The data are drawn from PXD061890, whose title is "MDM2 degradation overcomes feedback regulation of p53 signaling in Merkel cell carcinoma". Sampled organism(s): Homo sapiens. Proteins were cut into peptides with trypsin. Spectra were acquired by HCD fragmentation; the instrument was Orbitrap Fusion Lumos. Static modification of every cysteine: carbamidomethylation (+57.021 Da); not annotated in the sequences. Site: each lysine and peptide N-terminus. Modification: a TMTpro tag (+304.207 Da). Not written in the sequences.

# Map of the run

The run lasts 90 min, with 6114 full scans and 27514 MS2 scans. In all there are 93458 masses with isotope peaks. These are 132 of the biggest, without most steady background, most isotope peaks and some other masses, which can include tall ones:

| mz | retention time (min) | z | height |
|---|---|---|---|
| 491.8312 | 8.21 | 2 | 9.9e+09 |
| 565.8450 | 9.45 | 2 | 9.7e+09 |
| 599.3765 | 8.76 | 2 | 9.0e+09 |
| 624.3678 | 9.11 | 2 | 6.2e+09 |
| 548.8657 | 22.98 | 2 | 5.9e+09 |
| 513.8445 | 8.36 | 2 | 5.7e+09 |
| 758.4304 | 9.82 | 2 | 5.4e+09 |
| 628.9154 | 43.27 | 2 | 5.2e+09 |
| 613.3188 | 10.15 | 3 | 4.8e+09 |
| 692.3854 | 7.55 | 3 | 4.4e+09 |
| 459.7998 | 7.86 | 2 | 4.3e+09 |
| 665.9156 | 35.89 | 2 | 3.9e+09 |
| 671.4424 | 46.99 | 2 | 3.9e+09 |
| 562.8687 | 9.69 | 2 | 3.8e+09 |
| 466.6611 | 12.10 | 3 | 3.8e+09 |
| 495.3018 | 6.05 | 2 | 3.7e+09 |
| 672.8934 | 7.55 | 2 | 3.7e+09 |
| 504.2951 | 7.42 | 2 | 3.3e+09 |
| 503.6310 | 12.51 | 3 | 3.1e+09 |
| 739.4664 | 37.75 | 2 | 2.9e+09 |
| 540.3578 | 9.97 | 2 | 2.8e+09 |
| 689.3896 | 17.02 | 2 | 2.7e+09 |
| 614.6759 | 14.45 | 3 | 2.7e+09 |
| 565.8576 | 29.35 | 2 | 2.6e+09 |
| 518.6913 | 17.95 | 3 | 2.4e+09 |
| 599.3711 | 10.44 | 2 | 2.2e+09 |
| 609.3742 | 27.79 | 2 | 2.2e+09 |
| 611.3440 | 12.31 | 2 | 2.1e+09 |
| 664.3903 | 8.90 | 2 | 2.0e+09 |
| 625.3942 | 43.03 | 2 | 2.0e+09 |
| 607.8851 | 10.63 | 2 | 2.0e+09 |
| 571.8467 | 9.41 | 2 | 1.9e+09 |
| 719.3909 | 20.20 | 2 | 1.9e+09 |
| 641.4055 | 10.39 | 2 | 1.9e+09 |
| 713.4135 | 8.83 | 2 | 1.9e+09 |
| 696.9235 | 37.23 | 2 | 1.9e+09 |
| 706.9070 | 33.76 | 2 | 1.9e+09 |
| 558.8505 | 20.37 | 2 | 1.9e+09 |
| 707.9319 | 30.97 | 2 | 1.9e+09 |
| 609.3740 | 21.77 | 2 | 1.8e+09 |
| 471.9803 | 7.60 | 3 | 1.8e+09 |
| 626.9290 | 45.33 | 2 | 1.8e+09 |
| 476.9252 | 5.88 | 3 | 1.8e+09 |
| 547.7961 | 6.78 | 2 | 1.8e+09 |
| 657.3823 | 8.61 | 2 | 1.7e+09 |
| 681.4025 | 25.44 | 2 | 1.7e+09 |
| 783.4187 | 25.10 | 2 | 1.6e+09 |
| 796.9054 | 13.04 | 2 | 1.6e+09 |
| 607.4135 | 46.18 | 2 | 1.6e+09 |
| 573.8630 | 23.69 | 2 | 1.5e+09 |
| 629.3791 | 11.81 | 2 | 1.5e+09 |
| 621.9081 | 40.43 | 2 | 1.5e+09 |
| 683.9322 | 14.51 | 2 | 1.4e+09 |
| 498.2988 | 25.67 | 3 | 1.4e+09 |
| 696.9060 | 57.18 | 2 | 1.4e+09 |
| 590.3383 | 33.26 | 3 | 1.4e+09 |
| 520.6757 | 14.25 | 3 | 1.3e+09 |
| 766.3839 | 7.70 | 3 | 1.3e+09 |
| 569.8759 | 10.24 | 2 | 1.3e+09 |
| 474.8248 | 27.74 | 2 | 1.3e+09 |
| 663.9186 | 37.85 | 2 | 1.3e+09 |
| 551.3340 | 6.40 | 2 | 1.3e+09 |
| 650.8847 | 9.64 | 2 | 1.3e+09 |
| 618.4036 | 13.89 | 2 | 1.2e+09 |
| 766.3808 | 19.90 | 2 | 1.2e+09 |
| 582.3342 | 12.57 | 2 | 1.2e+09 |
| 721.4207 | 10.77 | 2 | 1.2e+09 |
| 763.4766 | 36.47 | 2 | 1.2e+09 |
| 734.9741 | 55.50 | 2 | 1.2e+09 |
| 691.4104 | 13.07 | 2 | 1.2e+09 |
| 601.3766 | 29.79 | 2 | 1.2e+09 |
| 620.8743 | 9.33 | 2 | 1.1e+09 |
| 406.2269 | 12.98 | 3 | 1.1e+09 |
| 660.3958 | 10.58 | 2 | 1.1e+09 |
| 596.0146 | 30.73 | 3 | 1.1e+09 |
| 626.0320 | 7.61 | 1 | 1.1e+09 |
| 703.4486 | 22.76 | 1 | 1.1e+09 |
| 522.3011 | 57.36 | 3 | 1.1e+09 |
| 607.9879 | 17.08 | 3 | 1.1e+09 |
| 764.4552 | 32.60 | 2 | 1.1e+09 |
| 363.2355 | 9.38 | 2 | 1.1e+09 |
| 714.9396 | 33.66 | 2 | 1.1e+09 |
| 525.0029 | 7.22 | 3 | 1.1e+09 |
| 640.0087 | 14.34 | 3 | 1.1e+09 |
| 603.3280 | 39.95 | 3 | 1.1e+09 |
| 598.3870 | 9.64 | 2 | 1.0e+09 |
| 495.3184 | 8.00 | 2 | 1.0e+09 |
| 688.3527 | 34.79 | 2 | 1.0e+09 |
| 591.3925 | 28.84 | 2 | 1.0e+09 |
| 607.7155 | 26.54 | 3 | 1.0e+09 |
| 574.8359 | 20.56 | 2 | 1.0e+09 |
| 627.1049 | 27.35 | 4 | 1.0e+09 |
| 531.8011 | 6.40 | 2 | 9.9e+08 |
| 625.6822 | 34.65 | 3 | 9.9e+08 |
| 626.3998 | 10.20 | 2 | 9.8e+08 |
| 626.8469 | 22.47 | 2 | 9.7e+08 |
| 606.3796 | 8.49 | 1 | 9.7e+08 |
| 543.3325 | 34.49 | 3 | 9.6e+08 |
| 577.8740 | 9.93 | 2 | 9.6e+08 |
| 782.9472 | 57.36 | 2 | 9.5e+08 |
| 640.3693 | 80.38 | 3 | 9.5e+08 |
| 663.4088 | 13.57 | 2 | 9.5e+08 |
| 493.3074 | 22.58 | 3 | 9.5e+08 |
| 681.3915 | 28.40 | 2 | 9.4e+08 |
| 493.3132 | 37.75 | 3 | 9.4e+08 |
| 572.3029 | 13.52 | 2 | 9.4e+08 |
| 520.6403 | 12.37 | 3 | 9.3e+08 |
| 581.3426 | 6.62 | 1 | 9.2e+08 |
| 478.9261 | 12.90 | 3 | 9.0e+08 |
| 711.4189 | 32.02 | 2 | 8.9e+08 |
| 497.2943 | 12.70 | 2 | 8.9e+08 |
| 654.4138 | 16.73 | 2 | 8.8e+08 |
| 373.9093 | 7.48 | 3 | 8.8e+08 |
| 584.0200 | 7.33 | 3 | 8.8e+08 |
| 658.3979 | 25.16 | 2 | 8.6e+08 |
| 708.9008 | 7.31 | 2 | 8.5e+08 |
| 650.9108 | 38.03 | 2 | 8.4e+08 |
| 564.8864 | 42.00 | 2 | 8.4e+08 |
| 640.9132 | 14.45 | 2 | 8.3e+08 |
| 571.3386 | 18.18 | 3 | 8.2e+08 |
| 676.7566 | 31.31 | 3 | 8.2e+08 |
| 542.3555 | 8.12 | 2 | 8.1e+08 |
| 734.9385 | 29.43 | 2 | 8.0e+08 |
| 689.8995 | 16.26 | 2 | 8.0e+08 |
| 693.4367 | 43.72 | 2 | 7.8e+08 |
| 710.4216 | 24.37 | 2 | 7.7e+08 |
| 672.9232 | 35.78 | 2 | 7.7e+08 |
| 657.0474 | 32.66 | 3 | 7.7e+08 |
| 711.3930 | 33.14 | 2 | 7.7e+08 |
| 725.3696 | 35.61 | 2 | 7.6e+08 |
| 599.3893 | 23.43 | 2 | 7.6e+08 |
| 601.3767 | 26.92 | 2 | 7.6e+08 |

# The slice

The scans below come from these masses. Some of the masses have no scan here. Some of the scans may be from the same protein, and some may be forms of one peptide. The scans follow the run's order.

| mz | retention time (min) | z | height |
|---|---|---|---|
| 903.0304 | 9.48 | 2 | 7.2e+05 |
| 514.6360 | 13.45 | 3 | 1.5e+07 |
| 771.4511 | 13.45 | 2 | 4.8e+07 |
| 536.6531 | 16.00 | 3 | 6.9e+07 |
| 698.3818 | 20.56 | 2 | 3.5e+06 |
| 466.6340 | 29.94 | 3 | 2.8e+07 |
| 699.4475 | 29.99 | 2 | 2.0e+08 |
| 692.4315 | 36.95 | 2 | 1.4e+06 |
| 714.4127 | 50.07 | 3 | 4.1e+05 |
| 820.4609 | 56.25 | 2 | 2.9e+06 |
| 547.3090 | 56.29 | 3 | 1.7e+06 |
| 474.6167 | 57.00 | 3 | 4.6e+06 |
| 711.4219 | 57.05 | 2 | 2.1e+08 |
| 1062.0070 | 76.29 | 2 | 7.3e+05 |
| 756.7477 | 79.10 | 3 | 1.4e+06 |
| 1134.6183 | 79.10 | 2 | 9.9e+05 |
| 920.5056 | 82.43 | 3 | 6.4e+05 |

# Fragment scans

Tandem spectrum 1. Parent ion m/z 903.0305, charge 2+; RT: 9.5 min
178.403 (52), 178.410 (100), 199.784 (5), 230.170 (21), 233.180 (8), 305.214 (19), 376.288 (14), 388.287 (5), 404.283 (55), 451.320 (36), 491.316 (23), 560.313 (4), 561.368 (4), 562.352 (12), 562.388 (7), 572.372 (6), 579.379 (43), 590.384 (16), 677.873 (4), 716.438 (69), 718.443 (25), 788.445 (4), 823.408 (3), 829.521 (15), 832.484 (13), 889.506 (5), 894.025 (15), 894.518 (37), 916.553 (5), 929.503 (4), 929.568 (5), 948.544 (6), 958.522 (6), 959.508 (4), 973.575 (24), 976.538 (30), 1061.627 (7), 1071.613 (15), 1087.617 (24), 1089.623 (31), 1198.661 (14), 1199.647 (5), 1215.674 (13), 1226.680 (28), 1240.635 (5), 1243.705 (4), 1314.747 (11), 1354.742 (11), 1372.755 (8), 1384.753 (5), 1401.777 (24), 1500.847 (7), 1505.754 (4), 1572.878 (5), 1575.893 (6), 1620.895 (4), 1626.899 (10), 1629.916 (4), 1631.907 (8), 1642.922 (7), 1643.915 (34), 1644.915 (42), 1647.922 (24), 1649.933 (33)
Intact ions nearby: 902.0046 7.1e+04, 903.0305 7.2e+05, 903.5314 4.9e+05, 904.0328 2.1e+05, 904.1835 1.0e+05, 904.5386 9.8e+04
Annotation:
| m/z | ion |
|---|---|
| 451.320 | y1 +K |
| 579.379 | y2 +Q |
| 716.438 | y3 +H |
| 829.521 | y4 +I |
| 916.553 | y5 +S |
| 973.575 | y6 +G |
| 1087.617 | y7 +N |
| 1215.674 | y8 +Q |
| 1314.747 | y9 +V |
| 1401.777 | y10 +S |
| 404.283 | b1 +V |
| 491.316 | b2 +S |
| 590.384 | b3 +V |
| 718.443 | b4 +Q |
| 832.484 | b5 +N |
| 889.506 | b6 +G |
| 976.538 | b7 +S |
| 1089.623 | b8 +I |
| 1226.680 | b9 +H |
| 1354.742 | b10 +Q |
| 677.873 | b10²⁺ |
| 561.368 | y2-H2O |
| 562.352 | y2-NH3 |
| 1384.753 | y10-NH3 |
| 572.372 | b3-H2O |
| 958.522 | b7-H2O |
| 959.508 | b7-NH3 |
| 1071.613 | b8-H2O |
| 376.288 | a1 |
| 562.388 | a3 |
| 948.544 | a7 |
| 1061.627 | a8 |
| 894.025 | precursor-H2O²⁺ |
| 894.518 | precursor-NH3²⁺ |
| 305.214 | whole tag |
Likeliest peptide: VSVQNGSIHQK
Estimated confidence: very high
Lower-ranked matches: none
Source protein: YTH domain-containing family protein 3 (YTHDF3, Q7Z739)

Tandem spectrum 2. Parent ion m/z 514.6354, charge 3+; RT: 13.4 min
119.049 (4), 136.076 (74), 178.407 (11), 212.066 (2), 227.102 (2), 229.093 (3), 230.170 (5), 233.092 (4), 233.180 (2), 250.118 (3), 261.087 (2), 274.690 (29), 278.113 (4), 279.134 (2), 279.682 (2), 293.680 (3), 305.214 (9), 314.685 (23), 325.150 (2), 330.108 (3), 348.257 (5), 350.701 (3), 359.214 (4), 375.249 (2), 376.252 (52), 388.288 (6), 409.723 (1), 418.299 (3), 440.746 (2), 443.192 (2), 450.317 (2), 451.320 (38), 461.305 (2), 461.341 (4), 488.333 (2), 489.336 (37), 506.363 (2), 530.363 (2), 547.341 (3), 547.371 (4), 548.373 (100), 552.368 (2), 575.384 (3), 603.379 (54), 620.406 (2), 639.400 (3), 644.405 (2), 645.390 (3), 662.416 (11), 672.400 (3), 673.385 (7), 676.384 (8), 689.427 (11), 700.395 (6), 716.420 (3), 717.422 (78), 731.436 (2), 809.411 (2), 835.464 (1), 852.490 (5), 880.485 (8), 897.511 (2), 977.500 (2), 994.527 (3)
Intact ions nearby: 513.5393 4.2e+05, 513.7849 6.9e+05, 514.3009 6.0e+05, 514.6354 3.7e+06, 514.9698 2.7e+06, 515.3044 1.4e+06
Annotation:
| m/z | ion |
|---|---|
| 451.320 | y1 +K |
| 548.373 | y2 +P |
| 274.690 | y2²⁺ |
| 662.416 | y3 +N |
| 376.252 | b1 +A |
| 489.336 | b2 +I |
| 603.379 | b3 +N |
| 717.422 | b4 +N |
| 880.485 | b5 +Y |
| 994.527 | b6 +N |
| 530.363 | y2-H2O |
| 644.405 | y3-H2O |
| 645.390 | y3-NH3 |
| 700.395 | b4-NH3 |
| 977.500 | b6-NH3 |
| 348.257 | a1 |
| 461.341 | a2 |
| 575.384 | a3 |
| 689.427 | a4 |
| 852.490 | a5 |
| 229.093 | int. NN |
| 250.118 | int. NY-CO |
| 278.113 | int. NY |
| 136.076 | imm(Y) |
| 305.214 | whole tag |
Likeliest peptide: AINNYNPK
Estimated confidence: very high
Lower-ranked matches: none
Source protein: YTH domain-containing family protein 3 (YTHDF3, Q7Z739)

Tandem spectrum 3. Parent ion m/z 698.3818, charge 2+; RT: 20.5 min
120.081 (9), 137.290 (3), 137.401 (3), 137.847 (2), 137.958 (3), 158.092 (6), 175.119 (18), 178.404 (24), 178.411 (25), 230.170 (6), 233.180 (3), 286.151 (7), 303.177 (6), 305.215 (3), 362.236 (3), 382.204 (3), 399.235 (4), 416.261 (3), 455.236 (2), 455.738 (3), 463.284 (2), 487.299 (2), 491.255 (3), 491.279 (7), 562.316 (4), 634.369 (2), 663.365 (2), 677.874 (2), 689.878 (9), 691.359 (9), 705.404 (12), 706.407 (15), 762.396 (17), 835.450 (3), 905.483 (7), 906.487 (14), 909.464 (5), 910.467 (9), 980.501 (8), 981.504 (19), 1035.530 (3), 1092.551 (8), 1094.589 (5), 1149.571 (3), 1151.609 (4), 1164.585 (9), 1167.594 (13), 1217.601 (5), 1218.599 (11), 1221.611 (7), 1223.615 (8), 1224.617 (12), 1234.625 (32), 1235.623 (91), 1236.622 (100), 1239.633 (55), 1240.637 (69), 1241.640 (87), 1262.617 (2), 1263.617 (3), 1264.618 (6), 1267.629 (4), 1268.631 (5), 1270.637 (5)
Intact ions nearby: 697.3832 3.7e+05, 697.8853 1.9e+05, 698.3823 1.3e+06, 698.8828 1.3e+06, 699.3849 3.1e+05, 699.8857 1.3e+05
Annotation:
| m/z | ion |
|---|---|
| 175.119 | y1 +R |
| 303.177 | y3 +GA |
| 416.261 | y4 +I |
| 487.299 | y5 +A |
| 634.369 | y6 +F |
| 705.404 | y7 +A |
| 905.483 | y9 +AE |
| 362.236 | b1 +G |
| 491.279 | b2 +E |
| 562.316 | b3 +A |
| 691.359 | b4 +E |
| 762.396 | b5 +A |
| 909.464 | b6 +F |
| 980.501 | b7 +A |
| 158.092 | y1-NH3 |
| 286.151 | y3-NH3 |
| 399.235 | y4-NH3 |
| 463.284 | a2 |
| 663.365 | a4 |
| 120.081 | imm(F) |
| 305.215 | whole tag |
Likeliest peptide: GEAEAFAIGAR
Estimated confidence: very high
Lower-ranked matches: none
Source protein: Flotillin-1 (FLOT1, O75955)

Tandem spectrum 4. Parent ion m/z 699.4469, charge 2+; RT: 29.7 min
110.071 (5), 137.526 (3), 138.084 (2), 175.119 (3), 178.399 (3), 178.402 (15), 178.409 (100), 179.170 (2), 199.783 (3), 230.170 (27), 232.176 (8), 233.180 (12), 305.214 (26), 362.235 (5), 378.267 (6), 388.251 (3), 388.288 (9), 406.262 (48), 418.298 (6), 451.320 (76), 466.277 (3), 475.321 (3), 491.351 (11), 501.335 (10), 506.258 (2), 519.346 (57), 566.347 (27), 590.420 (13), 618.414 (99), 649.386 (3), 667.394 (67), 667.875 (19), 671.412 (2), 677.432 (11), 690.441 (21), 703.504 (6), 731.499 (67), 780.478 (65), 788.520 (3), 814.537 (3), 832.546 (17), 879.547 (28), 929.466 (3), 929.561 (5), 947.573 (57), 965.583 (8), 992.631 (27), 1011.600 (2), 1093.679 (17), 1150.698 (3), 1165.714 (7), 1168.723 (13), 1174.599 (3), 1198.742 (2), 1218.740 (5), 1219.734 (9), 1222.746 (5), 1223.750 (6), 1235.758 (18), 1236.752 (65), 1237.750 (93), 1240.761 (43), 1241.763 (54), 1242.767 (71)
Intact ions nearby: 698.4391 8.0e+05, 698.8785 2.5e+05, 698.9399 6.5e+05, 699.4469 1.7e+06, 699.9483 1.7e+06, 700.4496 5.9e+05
Annotation:
| m/z | ion |
|---|---|
| 451.320 | y1 +K |
| 566.347 | y2 +D |
| 667.394 | y3 +T |
| 780.478 | y4 +I |
| 879.547 | y5 +V |
| 992.631 | y6 +L |
| 406.262 | b1 +T |
| 519.346 | b2 +L |
| 618.414 | b3 +V |
| 731.499 | b4 +I |
| 832.546 | b5 +T |
| 947.573 | b6 +D |
| 649.386 | y3-H2O |
| 501.335 | b2-H2O |
| 814.537 | b5-H2O |
| 929.561 | b6-H2O |
| 378.267 | a1 |
| 491.351 | a2 |
| 590.420 | a3 |
| 703.504 | a4 |
| 690.441 | precursor-H2O²⁺ |
| 305.214 | whole tag |
Likeliest peptide: TLVITDK
Estimated confidence: very high
Lower-ranked matches: none
Source protein: Large ribosomal subunit protein eL38 (RPL38, P63173)

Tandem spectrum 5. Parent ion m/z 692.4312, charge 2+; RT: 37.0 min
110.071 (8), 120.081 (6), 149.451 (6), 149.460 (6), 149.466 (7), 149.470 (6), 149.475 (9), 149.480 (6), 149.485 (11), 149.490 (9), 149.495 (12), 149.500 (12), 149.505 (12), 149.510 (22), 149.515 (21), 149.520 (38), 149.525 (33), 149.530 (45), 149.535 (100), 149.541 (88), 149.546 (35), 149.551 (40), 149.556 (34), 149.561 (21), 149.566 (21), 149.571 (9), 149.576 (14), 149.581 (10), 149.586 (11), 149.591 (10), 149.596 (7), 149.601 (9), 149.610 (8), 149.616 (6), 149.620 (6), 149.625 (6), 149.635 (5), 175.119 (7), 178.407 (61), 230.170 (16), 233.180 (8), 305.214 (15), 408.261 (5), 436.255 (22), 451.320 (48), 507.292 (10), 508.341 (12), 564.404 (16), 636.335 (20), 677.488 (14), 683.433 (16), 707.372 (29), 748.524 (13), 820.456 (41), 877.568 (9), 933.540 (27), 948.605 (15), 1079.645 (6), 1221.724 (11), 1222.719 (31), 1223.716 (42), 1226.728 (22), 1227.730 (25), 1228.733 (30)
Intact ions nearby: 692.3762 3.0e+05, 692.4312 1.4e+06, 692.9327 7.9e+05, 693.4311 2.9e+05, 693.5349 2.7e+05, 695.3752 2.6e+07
Annotation:
| m/z | ion |
|---|---|
| 451.320 | y1 +K |
| 564.404 | y2 +I |
| 677.488 | y3 +L |
| 748.524 | y4 +A |
| 877.568 | y5 +E |
| 948.605 | y6 +A |
| 436.255 | b1 +M |
| 507.292 | b2 +A |
| 636.335 | b3 +E |
| 707.372 | b4 +A |
| 820.456 | b5 +L |
| 933.540 | b6 +I |
| 408.261 | a1 |
| 305.214 | whole tag |
Likeliest peptide: MAEALIK
Estimated confidence: very high
Lower-ranked matches: none
Source protein: T-complex protein 1 subunit zeta (CCT6A, P40227) (or a close relative)

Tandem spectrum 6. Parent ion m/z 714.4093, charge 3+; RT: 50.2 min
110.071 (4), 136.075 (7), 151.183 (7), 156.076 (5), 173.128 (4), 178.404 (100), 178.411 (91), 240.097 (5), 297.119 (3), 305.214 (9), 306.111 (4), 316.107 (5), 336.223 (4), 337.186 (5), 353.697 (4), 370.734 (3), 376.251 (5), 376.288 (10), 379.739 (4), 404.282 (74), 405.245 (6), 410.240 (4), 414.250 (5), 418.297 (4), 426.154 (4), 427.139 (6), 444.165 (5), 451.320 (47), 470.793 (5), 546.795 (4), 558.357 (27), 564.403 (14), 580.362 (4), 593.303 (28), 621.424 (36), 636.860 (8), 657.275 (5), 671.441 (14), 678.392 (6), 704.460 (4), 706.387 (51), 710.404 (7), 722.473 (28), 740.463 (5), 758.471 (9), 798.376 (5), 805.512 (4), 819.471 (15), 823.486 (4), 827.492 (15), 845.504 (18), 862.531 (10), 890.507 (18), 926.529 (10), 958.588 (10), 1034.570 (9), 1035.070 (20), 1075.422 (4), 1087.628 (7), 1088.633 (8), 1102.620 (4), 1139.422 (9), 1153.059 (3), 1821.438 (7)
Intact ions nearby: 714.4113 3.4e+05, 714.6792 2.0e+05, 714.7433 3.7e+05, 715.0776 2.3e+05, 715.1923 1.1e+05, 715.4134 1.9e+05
Annotation:
| m/z | ion |
|---|---|
| 451.320 | y1 +K |
| 564.403 | y2 +L |
| 621.424 | y3 +G |
| 722.473 | y4 +T |
| 926.529 | y6 +GM[Oxidation] |
| 404.282 | b1 +V |
| 558.357 | b3 +PG |
| 671.441 | b4 +I |
| 758.471 | b5 +S |
| 845.504 | b6 +S |
| 958.588 | b7 +I |
| 1087.628 | b8 +E |
| 704.460 | y4-H2O |
| 805.512 | y5-CH4SO |
| 862.531 | y6-CH4SO |
| 740.463 | b5-H2O |
| 827.492 | b6-H2O |
| 376.288 | a1 |
| 306.111 | int. GM[Oxidation]T |
| 305.214 | whole tag |
| 1088.633 | b8 M+1 |
Likeliest peptide: VPGISSIEQGM[Oxidation]TGLK
Estimated confidence: very high
Lower-ranked matches: none
Source protein: YTH domain-containing family protein 3 (YTHDF3, Q7Z739)

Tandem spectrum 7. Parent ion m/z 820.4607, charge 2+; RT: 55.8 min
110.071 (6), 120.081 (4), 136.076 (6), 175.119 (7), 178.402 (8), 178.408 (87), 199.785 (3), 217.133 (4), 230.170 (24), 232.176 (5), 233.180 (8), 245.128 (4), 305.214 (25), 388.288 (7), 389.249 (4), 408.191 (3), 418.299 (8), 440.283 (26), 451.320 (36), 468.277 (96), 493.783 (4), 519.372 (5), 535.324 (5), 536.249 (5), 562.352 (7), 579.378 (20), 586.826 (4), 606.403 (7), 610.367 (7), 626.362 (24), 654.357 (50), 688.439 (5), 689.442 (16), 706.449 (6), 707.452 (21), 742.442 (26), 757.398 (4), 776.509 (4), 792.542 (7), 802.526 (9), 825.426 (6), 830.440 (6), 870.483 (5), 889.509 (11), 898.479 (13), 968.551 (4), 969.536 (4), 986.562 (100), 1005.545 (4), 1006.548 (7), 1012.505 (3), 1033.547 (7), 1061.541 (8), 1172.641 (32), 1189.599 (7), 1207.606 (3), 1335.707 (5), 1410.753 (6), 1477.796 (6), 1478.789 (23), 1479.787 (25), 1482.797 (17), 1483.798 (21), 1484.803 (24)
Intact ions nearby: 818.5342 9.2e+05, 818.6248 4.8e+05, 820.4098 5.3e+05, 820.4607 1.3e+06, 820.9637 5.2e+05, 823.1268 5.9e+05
Annotation:
| m/z | ion |
|---|---|
| 451.320 | y1 +K |
| 579.378 | y2 +Q |
| 742.442 | y3 +Y |
| 889.509 | y4 +F |
| 986.562 | y5 +P |
| 493.783 | y5²⁺ |
| 1172.641 | y6 +W |
| 586.826 | y6²⁺ |
| 468.277 | b1 +Y |
| 654.357 | b2 +W |
| 898.479 | b4 +PF |
| 1061.541 | b5 +Y |
| 1189.599 | b6 +Q |
| 562.352 | y2-NH3 |
| 969.536 | y5-NH3 |
| 440.283 | a1 |
| 626.362 | a2 |
| 870.483 | a4 |
| 1033.547 | a5 |
| 217.133 | int. PF-CO |
| 245.128 | int. PF |
| 408.191 | int. PFY |
| 536.249 | int. PFYQ |
| 120.081 | imm(F) |
| 136.076 | imm(Y) |
| 305.214 | whole tag |
Likeliest peptide: YWPFYQK
Estimated confidence: very high
Lower-ranked matches: none
Source protein: Glycine amidinotransferase, mitochondrial (GATM, P50440)

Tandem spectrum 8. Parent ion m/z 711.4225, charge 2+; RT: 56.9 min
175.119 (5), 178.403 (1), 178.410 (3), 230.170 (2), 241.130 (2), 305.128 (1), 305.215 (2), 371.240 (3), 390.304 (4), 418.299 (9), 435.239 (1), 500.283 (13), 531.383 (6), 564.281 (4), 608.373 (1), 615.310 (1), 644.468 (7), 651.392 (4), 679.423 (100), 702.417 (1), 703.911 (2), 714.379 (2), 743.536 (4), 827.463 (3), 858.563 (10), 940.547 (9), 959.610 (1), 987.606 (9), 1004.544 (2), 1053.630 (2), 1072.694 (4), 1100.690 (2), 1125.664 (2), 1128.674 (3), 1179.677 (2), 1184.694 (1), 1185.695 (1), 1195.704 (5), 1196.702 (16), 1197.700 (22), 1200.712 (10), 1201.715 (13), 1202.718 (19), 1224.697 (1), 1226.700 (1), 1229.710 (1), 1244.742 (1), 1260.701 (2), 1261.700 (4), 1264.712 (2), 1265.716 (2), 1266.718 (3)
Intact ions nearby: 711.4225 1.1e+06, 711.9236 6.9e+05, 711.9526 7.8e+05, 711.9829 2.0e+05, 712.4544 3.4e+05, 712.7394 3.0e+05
Annotation:
| m/z | ion |
|---|---|
| 175.119 | y1 +R |
| 435.239 | y3 +IM[Oxidation] |
| 564.281 | y4 +E |
| 1004.544 | y8 |
| 418.299 | b1 +I |
| 531.383 | b2 +L |
| 644.468 | b3 +L |
| 743.536 | b4 +V |
| 858.563 | b5 +D |
| 987.606 | b6 +E |
| 1100.690 | b7 +I |
| 305.128 | y2-NH3 |
| 371.240 | y3-CH4SO |
| 500.283 | y4-CH4SO |
| 615.310 | y5-CH4SO |
| 714.379 | y6-CH4SO |
| 827.463 | y7-CH4SO |
| 940.547 | y8-CH4SO |
| 1229.710 | b8-H2O |
| 390.304 | a1 |
| 959.610 | a6 |
| 1072.694 | a7 |
| 679.423 | precursor-CH4SO²⁺ |
| 702.417 | precursor-H2O²⁺ |
| 305.215 | whole tag |
Likeliest peptide: ILLVDEIM[Oxidation]R
Estimated confidence: very high
Lower-ranked matches: none
Source protein: T-complex protein 1 subunit zeta (CCT6A, P40227) (or a close relative)

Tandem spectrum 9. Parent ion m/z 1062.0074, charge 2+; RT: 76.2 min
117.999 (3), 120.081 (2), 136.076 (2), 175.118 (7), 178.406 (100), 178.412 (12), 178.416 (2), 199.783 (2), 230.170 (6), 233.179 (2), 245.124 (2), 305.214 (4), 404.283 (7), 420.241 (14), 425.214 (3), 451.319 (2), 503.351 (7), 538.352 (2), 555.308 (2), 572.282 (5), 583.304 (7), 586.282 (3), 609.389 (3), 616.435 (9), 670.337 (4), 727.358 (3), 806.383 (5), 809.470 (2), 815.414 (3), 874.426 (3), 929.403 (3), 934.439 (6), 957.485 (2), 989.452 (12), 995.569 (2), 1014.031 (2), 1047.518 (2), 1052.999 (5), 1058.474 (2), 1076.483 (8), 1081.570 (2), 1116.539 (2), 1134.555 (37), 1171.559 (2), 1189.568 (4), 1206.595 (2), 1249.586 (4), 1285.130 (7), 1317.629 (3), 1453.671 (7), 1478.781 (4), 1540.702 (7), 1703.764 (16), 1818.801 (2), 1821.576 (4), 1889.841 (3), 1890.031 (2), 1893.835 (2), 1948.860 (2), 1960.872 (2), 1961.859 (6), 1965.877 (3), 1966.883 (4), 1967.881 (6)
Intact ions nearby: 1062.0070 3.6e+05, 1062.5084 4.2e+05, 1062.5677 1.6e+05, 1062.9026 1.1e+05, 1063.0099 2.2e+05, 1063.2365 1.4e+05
Annotation:
| m/z | ion |
|---|---|
| 175.118 | y1 +R |
| 425.214 | y3 +YS |
| 572.282 | y4 +F |
| 806.383 | y6 +SF |
| 934.439 | y7 +Q |
| 1047.518 | y8 +I |
| 1134.555 | y9 +S |
| 1249.586 | y10 +D |
| 1453.671 | y12 +GF |
| 1540.702 | y13 +S |
| 1703.764 | y14 +Y |
| 420.241 | b1 +D |
| 583.304 | b2 +Y |
| 670.337 | b3 +S |
| 727.358 | b4 +G |
| 874.426 | b5 +F |
| 989.452 | b6 +D |
| 1076.483 | b7 +S |
| 1189.568 | b8 +I |
| 1317.629 | b9 +Q |
| 245.124 | y2-NH3 |
| 1116.539 | y9-H2O |
| 1058.474 | b7-H2O |
| 1171.559 | b8-H2O |
| 555.308 | a2 |
| 1052.999 | precursor-H2O²⁺ |
| 120.081 | imm(F) |
| 136.076 | imm(Y) |
| 305.214 | whole tag |
Likeliest peptide: DYSGFDSIQSFFYSR
Estimated confidence: very high
Lower-ranked matches: none
Source protein: S-adenosylmethionine decarboxylase proenzyme (AMD1, P17707)

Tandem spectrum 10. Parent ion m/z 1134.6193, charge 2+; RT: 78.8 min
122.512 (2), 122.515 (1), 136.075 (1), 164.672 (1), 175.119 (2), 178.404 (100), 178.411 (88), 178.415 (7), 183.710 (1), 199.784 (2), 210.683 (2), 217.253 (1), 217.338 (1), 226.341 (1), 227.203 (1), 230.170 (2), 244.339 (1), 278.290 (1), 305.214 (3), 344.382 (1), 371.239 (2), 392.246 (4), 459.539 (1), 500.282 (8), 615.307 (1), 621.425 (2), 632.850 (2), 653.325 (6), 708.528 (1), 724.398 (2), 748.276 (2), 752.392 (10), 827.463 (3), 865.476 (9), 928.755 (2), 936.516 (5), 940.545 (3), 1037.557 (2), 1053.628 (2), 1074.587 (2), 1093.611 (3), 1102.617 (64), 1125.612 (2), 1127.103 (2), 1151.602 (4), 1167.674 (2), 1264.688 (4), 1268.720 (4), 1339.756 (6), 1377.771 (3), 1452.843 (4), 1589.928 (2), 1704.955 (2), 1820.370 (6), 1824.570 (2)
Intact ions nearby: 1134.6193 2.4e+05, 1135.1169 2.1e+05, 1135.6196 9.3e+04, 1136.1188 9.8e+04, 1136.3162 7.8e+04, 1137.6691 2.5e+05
Against scan 8, the neutral mass is about 846.39 Da heavier. Recurring here: that scan's y1. Moved by the same mass: scan 8's b1 to 1264.688 (b9 here), b2 to 1377.771 (b10 here), b4 to 1589.928 (b12 here), b5 to 1704.955 (b13 here).
Annotation:
| m/z | ion |
|---|---|
| 175.119 | y1 +R |
| 392.246 | b1 +S |
| 653.325 | b3 +CT |
| 752.392 | b4 +V |
| 865.476 | b5 +I |
| 936.516 | b6 +A |
| 1037.557 | b7 +T |
| 1151.602 | b8 +N |
| 1264.688 | b9 +I |
| 1377.771 | b10 +L |
| 1589.928 | b12 +LV |
| 1704.955 | b13 +D |
| 371.239 | y3-CH4SO |
| 500.282 | y4-CH4SO |
| 615.307 | y5-CH4SO |
| 827.463 | y7-CH4SO |
| 940.545 | y8-CH4SO |
| 1053.628 | y9-CH4SO |
| 1167.674 | y10-CH4SO |
| 1268.720 | y11-CH4SO |
| 1339.756 | y12-CH4SO |
| 1452.843 | y13-CH4SO |
| 724.398 | a4 |
| 1102.617 | precursor-CH4SO²⁺ |
| 1125.612 | precursor-H2O²⁺ |
| 305.214 | whole tag |
Likeliest peptide: SCTVIATNILLVDEIM[Oxidation]R
Estimated confidence: high
Lower-ranked matches: none
Source protein: T-complex protein 1 subunit zeta (CCT6A, P40227) (or a close relative)

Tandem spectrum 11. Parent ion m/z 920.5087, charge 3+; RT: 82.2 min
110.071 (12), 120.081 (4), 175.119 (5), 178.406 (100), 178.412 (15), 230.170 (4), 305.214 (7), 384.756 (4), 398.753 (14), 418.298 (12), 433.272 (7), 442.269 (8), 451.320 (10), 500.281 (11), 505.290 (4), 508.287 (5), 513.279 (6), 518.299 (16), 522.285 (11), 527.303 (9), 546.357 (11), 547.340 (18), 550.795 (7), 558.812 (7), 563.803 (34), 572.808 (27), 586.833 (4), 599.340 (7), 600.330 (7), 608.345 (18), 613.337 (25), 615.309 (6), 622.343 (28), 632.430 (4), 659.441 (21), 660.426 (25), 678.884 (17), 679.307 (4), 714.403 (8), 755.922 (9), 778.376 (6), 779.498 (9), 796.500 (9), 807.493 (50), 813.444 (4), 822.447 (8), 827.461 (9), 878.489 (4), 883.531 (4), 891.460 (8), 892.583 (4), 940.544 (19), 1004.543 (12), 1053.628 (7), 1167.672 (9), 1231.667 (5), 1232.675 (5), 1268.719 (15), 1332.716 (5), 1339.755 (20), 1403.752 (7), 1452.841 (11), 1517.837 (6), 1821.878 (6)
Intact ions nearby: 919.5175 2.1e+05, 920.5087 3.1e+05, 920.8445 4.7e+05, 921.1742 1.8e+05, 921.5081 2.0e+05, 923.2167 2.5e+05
Annotation:
| m/z | ion |
|---|---|
| 175.119 | y1 +R |
| 679.307 | y5 |
| 778.376 | y6 +V |
| 891.460 | y7 +L |
| 1004.543 | y8 +L |
| 1231.667 | y10 +NI |
| 1332.716 | y11 +T |
| 1403.752 | y12 +A |
| 433.272 | b1 +Q |
| 546.357 | b2 +L |
| 659.441 | b3 +L |
| 796.500 | b4 +H |
| 398.753 | b4²⁺ |
| 883.531 | b5 +S |
| 442.269 | b5²⁺ |
| 522.285 | b6²⁺ +C |
| 572.808 | b7²⁺ +T |
| 622.343 | b8²⁺ +V |
| 678.884 | b9²⁺ +I |
| 714.403 | b10²⁺ +A |
| 878.489 | b13²⁺ +TNI |
| 500.281 | y4-CH4SO |
| 615.309 | y5-CH4SO |
| 827.461 | y7-CH4SO |
| 940.544 | y8-CH4SO |
| 1053.628 | y9-CH4SO |
| 1167.672 | y10-CH4SO |
| 1268.719 | y11-CH4SO |
| 1339.755 | y12-CH4SO |
| 1452.841 | y13-CH4SO |
| 513.279 | b6-H2O²⁺ |
| 563.803 | b7-H2O²⁺ |
| 613.337 | b8-H2O²⁺ |
| 755.922 | b11-H2O²⁺ |
| 110.071 | imm(H) |
| 305.214 | whole tag |
| 1232.675 | y10 M+1 |
Likeliest peptide: QLLHSCTVIATNILLVDEIM[Oxidation]R
Estimated confidence: very high
Lower-ranked matches: none
Source protein: T-complex protein 1 subunit zeta (CCT6A, P40227) (or a close relative)

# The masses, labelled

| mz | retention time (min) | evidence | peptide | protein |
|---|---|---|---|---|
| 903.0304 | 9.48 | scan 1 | VSVQNGSIHQK | YTHDF3 |
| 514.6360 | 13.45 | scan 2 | AINNYNPK | YTHDF3 |
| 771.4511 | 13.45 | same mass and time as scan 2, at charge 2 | AINNYNPK | YTHDF3 |
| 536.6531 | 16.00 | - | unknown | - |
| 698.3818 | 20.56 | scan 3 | GEAEAFAIGAR | FLOT1 |
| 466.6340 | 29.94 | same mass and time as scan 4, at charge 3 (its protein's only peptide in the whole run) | TLVITDK | RPL38 (rests on one peptide) |
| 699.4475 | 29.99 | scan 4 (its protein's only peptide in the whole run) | TLVITDK | RPL38 (rests on one peptide) |
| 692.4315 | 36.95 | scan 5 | MAEALIK | CCT6A (or a close relative) |
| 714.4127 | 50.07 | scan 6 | VPGISSIEQGM[Oxidation]TGLK | YTHDF3 |
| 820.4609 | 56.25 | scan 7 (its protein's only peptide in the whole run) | YWPFYQK | GATM (rests on one peptide) |
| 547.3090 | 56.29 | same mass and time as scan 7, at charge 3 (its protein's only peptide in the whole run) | YWPFYQK | GATM (rests on one peptide) |
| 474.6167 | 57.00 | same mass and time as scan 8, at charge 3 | ILLVDEIM[Oxidation]R | CCT6A (or a close relative) |
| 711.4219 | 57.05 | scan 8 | ILLVDEIM[Oxidation]R | CCT6A (or a close relative) |
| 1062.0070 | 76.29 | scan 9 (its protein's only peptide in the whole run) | DYSGFDSIQSFFYSR | AMD1 (rests on one peptide) |
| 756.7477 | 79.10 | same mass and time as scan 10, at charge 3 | SCTVIATNILLVDEIM[Oxidation]R | CCT6A (or a close relative) |
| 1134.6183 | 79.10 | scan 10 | SCTVIATNILLVDEIM[Oxidation]R | CCT6A (or a close relative) |
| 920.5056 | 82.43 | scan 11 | QLLHSCTVIATNILLVDEIM[Oxidation]R | CCT6A (or a close relative) |

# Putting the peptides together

- Scans 1, 2 and 6: 3 peptides of YTH domain-containing family protein 3 (YTHDF3, Q7Z739). These scans cover residues 17-27, 181-195 and 400-407 of its 585 residues.
- Scans 5, 8, 10 and 11: 4 peptides of T-complex protein 1 subunit zeta (CCT6A, P40227). These scans cover residues 418-424 and 503-523 of its 531 residues. Each could also come from a close relative.